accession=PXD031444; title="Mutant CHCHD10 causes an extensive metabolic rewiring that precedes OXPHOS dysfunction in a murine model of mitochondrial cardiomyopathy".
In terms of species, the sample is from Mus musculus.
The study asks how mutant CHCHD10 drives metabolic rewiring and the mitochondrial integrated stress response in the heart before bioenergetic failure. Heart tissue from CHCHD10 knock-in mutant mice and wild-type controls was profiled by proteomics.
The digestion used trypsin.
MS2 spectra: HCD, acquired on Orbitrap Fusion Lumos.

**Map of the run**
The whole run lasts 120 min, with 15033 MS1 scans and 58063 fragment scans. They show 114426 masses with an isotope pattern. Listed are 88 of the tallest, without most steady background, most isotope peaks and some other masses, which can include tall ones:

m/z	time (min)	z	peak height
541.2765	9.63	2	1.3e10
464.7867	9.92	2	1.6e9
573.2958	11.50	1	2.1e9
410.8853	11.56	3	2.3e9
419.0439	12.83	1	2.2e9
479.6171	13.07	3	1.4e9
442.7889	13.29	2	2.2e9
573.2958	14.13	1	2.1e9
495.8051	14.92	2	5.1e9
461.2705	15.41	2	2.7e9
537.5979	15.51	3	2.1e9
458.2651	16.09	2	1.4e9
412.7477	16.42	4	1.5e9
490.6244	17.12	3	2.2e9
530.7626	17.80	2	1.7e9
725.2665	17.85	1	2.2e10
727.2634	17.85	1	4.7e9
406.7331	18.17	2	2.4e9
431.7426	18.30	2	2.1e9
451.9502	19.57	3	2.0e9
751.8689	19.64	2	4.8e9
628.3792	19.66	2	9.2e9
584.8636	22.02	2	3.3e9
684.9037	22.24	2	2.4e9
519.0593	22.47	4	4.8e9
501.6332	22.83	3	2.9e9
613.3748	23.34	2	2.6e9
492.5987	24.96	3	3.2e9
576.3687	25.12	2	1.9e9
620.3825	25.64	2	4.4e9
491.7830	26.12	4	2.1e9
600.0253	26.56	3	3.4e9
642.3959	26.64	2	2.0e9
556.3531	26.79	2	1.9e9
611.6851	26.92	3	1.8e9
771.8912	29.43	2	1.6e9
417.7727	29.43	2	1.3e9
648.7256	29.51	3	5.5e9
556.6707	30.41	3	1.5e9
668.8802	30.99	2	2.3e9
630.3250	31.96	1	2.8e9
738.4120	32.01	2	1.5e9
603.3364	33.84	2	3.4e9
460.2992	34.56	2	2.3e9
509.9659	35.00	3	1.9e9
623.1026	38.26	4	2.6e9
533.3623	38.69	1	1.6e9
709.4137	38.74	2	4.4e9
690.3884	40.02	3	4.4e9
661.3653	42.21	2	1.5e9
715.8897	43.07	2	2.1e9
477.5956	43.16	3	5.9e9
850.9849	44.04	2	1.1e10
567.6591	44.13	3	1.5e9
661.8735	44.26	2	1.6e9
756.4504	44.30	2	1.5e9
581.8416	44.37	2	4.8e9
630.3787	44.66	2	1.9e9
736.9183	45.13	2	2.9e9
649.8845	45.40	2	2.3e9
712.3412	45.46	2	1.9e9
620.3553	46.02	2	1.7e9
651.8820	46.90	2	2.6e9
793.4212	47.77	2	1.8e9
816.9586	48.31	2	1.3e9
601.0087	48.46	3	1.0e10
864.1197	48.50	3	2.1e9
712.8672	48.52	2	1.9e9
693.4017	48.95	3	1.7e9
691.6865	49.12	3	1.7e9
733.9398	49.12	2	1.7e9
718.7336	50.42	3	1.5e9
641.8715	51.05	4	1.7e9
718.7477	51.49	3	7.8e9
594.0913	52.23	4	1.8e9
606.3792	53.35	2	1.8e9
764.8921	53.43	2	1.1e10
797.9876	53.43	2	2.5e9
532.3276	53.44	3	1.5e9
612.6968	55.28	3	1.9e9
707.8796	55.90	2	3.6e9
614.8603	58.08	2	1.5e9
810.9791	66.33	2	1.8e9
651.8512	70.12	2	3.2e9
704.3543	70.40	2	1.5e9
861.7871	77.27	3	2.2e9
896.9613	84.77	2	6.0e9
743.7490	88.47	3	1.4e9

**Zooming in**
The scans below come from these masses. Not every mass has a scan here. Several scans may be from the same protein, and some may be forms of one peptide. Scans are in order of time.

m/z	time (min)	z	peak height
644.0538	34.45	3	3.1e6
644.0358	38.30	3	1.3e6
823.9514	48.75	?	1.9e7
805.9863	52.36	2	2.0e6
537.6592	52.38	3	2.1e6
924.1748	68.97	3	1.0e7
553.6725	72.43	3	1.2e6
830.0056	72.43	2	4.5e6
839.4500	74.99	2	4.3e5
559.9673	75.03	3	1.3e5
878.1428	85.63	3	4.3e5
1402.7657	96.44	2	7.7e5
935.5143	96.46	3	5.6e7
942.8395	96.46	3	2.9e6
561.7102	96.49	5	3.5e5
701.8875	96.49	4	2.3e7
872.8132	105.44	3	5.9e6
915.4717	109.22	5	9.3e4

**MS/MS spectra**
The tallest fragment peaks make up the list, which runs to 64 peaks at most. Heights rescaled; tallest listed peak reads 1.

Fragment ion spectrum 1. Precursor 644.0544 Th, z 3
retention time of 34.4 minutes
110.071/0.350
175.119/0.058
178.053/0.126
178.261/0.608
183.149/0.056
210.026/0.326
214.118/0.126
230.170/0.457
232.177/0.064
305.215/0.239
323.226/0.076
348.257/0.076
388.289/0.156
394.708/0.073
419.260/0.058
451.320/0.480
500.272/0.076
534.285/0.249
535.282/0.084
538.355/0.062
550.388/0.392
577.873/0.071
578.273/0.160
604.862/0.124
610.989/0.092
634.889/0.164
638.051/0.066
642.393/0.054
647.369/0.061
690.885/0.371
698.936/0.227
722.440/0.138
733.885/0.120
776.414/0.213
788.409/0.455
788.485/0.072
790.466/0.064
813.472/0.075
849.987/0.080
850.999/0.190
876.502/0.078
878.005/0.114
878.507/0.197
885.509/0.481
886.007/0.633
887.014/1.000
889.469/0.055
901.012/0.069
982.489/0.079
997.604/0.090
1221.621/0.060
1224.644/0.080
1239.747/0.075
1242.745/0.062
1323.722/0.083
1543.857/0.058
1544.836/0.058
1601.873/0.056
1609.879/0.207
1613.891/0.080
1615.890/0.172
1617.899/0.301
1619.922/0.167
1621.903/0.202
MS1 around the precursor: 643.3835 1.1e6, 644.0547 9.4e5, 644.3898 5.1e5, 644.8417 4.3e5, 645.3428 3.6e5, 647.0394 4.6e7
Labelled peaks:
y1 +K[TMTpro] 451.320
y2 +V 550.388
y4 +GD 722.440
y5^2 +K[TMTpro] 577.873
y6^2 +E 642.393
y7^2 +L 698.936
b1 +[TMTpro]-N 419.260
b2 +D 534.285
b3 +L 647.369
b4 +E 776.414
b5^2 +K[TMTpro] 604.862
b7^2 +GD 690.885
prec-18^3 638.051
internal-DLEK[TMTpro] 790.466
tag ion 305.215
Candidate: [TMTpro]-NDLEK[TMTpro]GDVK[TMTpro], probability 99%

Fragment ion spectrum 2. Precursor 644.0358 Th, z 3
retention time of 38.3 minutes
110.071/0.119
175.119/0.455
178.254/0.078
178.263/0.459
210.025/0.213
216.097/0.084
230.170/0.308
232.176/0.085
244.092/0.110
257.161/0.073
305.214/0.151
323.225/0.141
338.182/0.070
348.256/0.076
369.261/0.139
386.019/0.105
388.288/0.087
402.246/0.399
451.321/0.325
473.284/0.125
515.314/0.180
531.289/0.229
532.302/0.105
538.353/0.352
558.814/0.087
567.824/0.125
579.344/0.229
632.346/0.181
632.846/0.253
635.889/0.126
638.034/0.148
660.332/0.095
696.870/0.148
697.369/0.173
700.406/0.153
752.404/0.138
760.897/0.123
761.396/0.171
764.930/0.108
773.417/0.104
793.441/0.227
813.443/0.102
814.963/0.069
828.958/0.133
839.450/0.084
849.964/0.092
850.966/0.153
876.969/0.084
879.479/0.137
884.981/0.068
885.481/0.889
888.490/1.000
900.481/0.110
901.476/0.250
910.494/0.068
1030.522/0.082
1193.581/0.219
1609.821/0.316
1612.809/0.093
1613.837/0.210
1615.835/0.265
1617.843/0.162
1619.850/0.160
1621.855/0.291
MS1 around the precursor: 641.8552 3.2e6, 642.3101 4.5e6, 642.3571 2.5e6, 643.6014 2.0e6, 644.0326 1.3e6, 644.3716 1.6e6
Labelled peaks:
y1 +R 175.119
y4 +GAV 402.246
y5 +E 531.289
y6 +E 660.332
y7 +I 773.417
y8 +Q 901.476
y9 +E 1030.522
y10 +Y 1193.581
b1^2 +[TMTpro]-K[TMTpro] 369.261
b3^2 +YE 515.314
b4^2 +Q 579.344
b5^2 +I 635.889
b6^2 +E 700.406
b7^2 +E 764.930
b8^2 +G 793.441
b9^2 +A 828.958
y2-17 257.161
prec-18^3 638.034
tag ion 305.214
Candidate: [TMTpro]-K[TMTpro]YEQIEEGAVR, probability 99%

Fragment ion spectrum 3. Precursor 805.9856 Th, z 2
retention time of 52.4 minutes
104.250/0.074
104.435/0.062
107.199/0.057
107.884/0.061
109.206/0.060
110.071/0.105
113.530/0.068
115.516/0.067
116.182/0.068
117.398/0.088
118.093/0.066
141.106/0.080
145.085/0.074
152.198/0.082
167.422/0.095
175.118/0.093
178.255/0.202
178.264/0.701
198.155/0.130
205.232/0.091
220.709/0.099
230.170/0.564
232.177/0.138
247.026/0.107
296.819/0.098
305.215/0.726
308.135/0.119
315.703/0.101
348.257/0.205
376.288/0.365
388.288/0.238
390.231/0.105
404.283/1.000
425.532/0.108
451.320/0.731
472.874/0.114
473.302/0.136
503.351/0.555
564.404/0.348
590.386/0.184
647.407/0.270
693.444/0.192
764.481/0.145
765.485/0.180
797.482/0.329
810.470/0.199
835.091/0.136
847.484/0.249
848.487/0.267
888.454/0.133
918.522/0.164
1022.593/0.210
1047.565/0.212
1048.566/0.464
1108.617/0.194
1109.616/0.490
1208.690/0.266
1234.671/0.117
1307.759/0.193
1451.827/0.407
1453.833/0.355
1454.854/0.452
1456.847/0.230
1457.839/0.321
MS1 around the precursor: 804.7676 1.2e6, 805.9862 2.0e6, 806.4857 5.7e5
Labelled peaks:
y1 +K[TMTpro] 451.320
y2 +L 564.404
y3 +E 693.444
y4 +A 764.481
y8 1108.617
b1 +[TMTpro]-V 404.283
b2 +V 503.351
b3 +S 590.386
b4 +G 647.407
b6 +AE 847.484
b7 +A 918.522
b8 +E 1047.565
a1 376.288
tag ion 305.215
b6 13C 848.487
Candidate: [TMTpro]-VVSGAEAELK[TMTpro], probability 99%

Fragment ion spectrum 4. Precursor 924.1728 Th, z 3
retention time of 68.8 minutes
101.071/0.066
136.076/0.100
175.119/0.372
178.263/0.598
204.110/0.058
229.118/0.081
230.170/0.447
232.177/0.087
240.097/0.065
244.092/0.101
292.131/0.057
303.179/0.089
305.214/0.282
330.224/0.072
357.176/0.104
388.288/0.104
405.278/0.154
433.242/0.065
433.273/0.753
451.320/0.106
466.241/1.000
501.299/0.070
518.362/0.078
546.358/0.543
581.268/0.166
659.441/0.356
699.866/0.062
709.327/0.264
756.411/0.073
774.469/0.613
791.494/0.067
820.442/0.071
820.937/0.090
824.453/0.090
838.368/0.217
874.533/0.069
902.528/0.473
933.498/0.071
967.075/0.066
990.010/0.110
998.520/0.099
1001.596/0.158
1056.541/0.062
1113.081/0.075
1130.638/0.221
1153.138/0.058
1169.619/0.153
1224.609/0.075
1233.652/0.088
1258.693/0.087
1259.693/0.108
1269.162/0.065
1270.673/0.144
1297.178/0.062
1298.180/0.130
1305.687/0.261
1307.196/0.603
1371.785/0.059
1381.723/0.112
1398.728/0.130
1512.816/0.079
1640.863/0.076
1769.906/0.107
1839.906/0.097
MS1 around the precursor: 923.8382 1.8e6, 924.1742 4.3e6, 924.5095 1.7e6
Labelled peaks:
y1 +R 175.119
y2 +Q 303.179
y3 +Y 466.241
y4 +D 581.268
y5 +Q 709.327
y6 +E 838.368
y7 +K[TMTpro] 1270.673
y8 +Q 1398.728
y8^2 699.866
y9^2 +I 756.411
y10 +Q[Deamidated] 1640.863
y10^2 820.937
y11 +E 1769.906
y14^2 +DQV 1056.541
y15^2 +L 1113.081
y16^2 +L 1169.619
b1 +[TMTpro]-Q 433.273
b2 +L 546.358
b3 +L 659.441
b4 +D 774.469
b5 +Q 902.528
b6 +V 1001.596
b7 +E 1130.638
b8 +Q[Deamidated] 1259.693
b11^2 +IQK[TMTpro] 967.075
b14^2 +EQD 1153.138
y8-17 1381.723
y13-18^2 990.010
a1 405.278
a2 518.362
a5 874.533
internal-LD 229.118
internal-DQ 244.092
internal-YQ 292.131
internal-LDQ 357.176
immonium Q 101.071
immonium Y 136.076
tag ion 305.214
Candidate: [TMTpro]-QLLDQVEQ[Deamidated]IQK[TMTpro]EQDYQR, probability 70%; or [TMTpro]-QLLDQVEQIQK[TMTpro]EQDYQR as its M+1 isotope, probability 25%

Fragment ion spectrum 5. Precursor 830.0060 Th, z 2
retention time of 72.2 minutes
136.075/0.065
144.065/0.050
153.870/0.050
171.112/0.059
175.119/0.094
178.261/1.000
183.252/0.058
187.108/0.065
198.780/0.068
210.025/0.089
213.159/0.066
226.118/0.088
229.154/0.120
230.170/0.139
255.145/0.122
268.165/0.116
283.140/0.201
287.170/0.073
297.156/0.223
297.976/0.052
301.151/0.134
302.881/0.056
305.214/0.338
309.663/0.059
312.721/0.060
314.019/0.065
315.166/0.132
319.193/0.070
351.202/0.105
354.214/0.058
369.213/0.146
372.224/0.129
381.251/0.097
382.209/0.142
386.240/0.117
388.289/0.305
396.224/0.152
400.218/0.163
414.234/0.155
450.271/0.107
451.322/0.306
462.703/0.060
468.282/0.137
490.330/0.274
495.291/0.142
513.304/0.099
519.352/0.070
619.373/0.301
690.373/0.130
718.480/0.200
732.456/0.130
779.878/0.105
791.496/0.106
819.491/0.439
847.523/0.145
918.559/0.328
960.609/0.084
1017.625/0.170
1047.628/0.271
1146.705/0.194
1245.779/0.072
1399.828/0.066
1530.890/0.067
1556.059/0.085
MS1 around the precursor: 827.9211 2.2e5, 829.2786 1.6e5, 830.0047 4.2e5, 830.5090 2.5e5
Labelled peaks:
y2 +PL 229.154
y4 +GK[TMTpro] 718.480
y5 +E 847.523
y6 +L 960.609
y7 +S 1047.628
y8 +V 1146.705
y9 +V 1245.779
b2 +LG 171.112
b4 +GS 315.166
b5 +V 414.234
b6 +V 513.304
b4-18 297.156
b5-18 396.224
b6-18 495.291
a4 287.170
a5 386.240
internal-GGSV 301.151
internal-EGK[TMTpro] 619.373
internal-LEGK[TMTpro] 732.456
tag ion 305.214
Candidate: LGGSVVVSLEGK[TMTpro]PL, probability 99%

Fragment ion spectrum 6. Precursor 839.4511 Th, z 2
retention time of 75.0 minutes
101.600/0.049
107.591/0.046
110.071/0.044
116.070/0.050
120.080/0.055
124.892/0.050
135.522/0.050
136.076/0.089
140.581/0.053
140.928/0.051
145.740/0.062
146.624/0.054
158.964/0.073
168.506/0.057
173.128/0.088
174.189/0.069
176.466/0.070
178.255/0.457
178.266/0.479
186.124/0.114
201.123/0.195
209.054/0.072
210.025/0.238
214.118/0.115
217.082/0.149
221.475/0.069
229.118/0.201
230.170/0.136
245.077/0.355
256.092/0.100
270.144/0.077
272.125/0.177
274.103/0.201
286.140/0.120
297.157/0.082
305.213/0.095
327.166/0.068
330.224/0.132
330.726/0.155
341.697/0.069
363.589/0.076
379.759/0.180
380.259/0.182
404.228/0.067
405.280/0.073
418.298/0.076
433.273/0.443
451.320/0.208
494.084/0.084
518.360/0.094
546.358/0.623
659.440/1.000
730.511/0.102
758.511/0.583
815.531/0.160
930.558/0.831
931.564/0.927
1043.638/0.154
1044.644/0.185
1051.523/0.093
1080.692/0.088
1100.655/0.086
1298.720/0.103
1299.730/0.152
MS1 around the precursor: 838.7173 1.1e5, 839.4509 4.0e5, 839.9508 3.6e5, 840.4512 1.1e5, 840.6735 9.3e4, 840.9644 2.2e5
Labelled peaks:
b1 +[TMTpro]-Q 433.273
b2 +I 546.358
b3 +L 659.440
b4 +V 758.511
b5 +G 815.531
b6 +D 930.558
b7 +I 1043.638
b8 +G 1100.655
y2-18 245.077
b10-18 1298.720
a1 405.280
a2 518.360
a4 730.511
internal-TV-28 173.128
internal-TV 201.123
internal-DT 217.082
internal-DI 229.118
internal-GDT-18 256.092
internal-VGD 272.125
internal-GDT 274.103
internal-GDI 286.140
tag ion 305.213
b6 13C 931.564
b7 13C 1044.644
b10-18 13C 1299.730
Candidate: [TMTpro]-QILVGDIGDTVED, probability 99%

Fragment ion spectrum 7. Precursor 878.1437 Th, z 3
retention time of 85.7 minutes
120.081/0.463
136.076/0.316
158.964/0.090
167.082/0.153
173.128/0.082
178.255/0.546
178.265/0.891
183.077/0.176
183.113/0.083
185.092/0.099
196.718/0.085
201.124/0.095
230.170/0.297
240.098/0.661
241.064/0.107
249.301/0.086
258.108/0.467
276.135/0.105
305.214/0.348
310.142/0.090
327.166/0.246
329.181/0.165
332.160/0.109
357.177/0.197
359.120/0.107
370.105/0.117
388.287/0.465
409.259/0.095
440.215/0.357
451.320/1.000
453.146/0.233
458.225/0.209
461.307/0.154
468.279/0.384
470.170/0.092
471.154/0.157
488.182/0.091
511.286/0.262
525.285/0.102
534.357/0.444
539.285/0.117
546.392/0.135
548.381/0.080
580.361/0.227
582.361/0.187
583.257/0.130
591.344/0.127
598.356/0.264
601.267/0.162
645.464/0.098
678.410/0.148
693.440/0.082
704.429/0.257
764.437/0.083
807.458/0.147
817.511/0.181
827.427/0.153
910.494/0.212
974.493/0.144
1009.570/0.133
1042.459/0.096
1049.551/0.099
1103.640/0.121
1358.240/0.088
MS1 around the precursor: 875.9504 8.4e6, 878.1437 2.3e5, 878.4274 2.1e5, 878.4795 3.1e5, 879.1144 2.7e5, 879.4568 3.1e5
Labelled peaks:
y1 +K[TMTpro] 451.320
y2 +M[Oxidation] 598.356
y4 +ND 827.427
y5 +F 974.493
b3 +[Acetyl]-ASG 258.108
b4 +V 357.177
b5 +T 458.225
y2-64 534.357
y5-64 910.494
y6-64 1009.570
b2-18 183.077
b3-18 240.098
b5-18 440.215
b6-18 539.285
a4 329.181
internal-NDE 359.120
internal-VIK[TMTpro] 645.464
immonium F 120.081
tag ion 305.214
Candidate: [Acetyl]-ASGVTVNDEVIK[TMTpro]VFNDM[Oxidation]K[TMTpro], probability 90%

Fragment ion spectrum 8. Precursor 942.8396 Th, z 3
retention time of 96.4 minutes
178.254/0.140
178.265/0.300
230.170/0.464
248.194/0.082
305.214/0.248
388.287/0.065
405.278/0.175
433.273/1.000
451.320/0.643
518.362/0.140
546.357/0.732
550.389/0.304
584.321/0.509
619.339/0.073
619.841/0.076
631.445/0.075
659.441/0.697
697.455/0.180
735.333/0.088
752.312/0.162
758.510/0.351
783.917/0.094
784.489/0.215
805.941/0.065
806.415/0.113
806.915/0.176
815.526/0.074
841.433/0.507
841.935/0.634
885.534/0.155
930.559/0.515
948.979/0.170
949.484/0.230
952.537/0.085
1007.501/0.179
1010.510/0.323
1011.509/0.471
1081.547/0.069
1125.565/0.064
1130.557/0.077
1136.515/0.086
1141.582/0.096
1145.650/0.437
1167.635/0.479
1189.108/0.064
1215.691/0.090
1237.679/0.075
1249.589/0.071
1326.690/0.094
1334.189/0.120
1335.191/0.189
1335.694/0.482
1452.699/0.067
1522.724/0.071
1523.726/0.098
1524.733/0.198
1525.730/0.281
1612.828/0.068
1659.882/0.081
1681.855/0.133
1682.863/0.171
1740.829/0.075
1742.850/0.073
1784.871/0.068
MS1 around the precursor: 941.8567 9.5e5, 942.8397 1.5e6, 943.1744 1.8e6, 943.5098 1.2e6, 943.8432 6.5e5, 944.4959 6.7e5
Labelled peaks: none
Candidate: none found

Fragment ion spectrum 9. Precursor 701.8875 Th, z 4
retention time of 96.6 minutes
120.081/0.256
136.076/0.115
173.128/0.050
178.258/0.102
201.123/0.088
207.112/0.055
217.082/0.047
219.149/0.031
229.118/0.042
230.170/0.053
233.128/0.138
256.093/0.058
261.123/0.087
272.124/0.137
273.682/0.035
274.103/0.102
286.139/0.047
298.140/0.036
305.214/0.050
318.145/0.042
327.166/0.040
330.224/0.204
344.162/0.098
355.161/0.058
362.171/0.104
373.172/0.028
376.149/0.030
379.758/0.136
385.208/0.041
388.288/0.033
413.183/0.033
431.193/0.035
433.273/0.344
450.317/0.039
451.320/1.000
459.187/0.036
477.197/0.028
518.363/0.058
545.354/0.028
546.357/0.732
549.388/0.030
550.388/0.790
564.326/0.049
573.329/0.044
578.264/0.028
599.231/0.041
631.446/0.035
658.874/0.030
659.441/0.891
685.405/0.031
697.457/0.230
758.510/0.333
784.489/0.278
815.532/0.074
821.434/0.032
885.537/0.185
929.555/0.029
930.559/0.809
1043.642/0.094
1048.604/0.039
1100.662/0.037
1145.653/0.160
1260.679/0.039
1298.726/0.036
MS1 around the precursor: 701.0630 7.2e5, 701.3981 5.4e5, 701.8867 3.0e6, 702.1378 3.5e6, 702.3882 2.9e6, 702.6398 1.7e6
Compared with scan 6, the neutral mass is about 1126.63 Da heavier. Recurring here: that scan's b1, b2, b3, b4, b5, b6, b7 and b8.
Labelled peaks:
y1 +K[TMTpro] 451.320
y2 +V 550.388
y3 +F 697.457
y4 +S 784.489
y5 +T 885.537
y6 +Y 1048.604
y7 +P 1145.653
y7^2 573.329
y8 +D 1260.679
b1 +[TMTpro]-Q 433.273
b2 +I 546.357
b3 +L 659.441
b4 +V 758.510
b5 +G 815.532
b6 +D 930.559
b7 +I 1043.642
b8 +G 1100.662
y7-18^2 564.326
b10-18 1298.726
a2 518.363
a3 631.446
internal-TV-28 173.128
internal-TV 201.123
internal-DT 217.082
internal-DI 229.118
internal-PY-28 233.128
internal-GDT-18 256.093
internal-PY 261.123
internal-VGD 272.124
internal-GDT 274.103
internal-GDI 286.139
internal-PYT-18 344.162
internal-PYT 362.171
internal-GDTV 373.172
internal-DPY 376.149
internal-LVGD 385.208
internal-DPYT 477.197
immonium F 120.081
immonium Y 136.076
tag ion 305.214
Candidate: [TMTpro]-QILVGDIGDTVEDPYTSFVK[TMTpro], probability 99%

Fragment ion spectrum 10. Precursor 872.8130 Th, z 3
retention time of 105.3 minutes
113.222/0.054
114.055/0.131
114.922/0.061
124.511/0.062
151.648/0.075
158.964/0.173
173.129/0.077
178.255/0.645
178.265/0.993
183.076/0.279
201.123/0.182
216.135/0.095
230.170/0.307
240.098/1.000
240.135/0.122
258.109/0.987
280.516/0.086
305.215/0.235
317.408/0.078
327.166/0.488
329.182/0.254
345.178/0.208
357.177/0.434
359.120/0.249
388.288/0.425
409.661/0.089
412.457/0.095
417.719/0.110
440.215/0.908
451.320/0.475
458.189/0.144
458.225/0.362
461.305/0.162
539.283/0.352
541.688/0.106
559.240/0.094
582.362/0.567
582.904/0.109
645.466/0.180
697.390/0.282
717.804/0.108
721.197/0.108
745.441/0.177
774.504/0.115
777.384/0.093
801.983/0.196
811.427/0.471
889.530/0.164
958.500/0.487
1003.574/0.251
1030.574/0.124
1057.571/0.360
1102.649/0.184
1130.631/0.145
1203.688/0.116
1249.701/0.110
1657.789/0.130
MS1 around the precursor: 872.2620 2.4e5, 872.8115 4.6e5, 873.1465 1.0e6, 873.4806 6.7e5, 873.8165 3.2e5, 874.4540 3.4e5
Compared with scan 7, this peptide measures about 15.99 Da lighter. Recurring here: scan 7's b3, b4, b5 and y1. Moved by the same mass: that scan's y2 to 582.362, y4 to 811.427, y5 to 958.500.
Labelled peaks:
y1 +K[TMTpro] 451.320
y2 +M 582.362
y3 +D 697.390
y4 +N 811.427
y5 +F 958.500
y6 +V 1057.571
y7^2 +K[TMTpro] 745.441
y8^2 +I 801.983
y12^2 1030.574
y14^2 +TV 1130.631
b1 +[Acetyl]-A 114.055
b3 +SG 258.109
b4 +V 357.177
b5 +T 458.225
b2-18 183.076
b3-18 240.098
b5-18 440.215
b6-18 539.283
a4 329.182
internal-VT-28 173.129
internal-VT 201.123
internal-SGVT 345.178
internal-NDE 359.120
internal-VNDE 458.189
internal-VIK[TMTpro] 645.466
internal-EVIK[TMTpro] 774.504
tag ion 305.215
Candidate: [Acetyl]-ASGVTVNDEVIK[TMTpro]VFNDMK[TMTpro], probability 99%

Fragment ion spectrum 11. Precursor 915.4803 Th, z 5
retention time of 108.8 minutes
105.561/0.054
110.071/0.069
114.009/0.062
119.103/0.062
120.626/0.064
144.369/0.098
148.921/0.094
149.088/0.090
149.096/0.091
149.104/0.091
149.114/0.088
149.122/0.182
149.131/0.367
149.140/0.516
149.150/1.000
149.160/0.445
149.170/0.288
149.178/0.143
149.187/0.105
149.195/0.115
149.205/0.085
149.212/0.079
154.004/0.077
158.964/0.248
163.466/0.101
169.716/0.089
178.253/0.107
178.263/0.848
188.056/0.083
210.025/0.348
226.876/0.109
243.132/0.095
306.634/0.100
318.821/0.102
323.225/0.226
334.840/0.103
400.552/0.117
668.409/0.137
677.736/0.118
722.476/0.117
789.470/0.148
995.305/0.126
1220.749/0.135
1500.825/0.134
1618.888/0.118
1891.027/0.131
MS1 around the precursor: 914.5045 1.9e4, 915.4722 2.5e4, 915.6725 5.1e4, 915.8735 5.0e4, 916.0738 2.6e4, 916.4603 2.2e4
Labelled peaks: none
Candidate: no confident match

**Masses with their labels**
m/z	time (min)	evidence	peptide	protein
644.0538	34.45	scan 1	[TMTpro]-NDLEK[TMTpro]GDVK[TMTpro]	Copb1
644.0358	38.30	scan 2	[TMTpro]-K[TMTpro]YEQIEEGAVR	Obsl1
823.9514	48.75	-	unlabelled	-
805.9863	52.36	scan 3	[TMTpro]-VVSGAEAELK[TMTpro]	Obsl1
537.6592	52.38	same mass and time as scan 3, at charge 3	[TMTpro]-VVSGAEAELK[TMTpro]	Obsl1
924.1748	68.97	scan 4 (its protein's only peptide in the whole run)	[TMTpro]-QLLDQVEQ[Deamidated]IQK[TMTpro]EQDYQR (uncertain)	Tmed4 (rests on one peptide)
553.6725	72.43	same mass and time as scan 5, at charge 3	LGGSVVVSLEGK[TMTpro]PL	Cfl2
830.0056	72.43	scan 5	LGGSVVVSLEGK[TMTpro]PL	Cfl2
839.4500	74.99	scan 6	[TMTpro]-QILVGDIGDTVED	Cfl2
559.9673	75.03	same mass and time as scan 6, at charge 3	[TMTpro]-QILVGDIGDTVED	Cfl2
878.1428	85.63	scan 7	[Acetyl]-ASGVTVNDEVIK[TMTpro]VFNDM[Oxidation]K[TMTpro]	Cfl2
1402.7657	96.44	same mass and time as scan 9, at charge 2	[TMTpro]-QILVGDIGDTVEDPYTSFVK[TMTpro]	Cfl2
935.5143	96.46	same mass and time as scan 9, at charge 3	[TMTpro]-QILVGDIGDTVEDPYTSFVK[TMTpro]	Cfl2
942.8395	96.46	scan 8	unlabelled	-
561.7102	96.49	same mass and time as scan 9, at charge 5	[TMTpro]-QILVGDIGDTVEDPYTSFVK[TMTpro]	Cfl2
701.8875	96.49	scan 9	[TMTpro]-QILVGDIGDTVEDPYTSFVK[TMTpro]	Cfl2
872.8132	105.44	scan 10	[Acetyl]-ASGVTVNDEVIK[TMTpro]VFNDMK[TMTpro]	Cfl2
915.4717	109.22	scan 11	unlabelled	-

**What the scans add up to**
- Scans 2 and 3: 2 peptides of Obscurin-like protein 1 (Obsl1, D3YYU8). These scans cover residues 23-32 and 385-395 of its 1804 residues.
- Scans 5, 6, 7, 9 and 10: 4 peptides of Cofilin-2 (Cfl2, P45591). These scans cover residues 2-19, 54-73 and 153-166 of its 166 residues.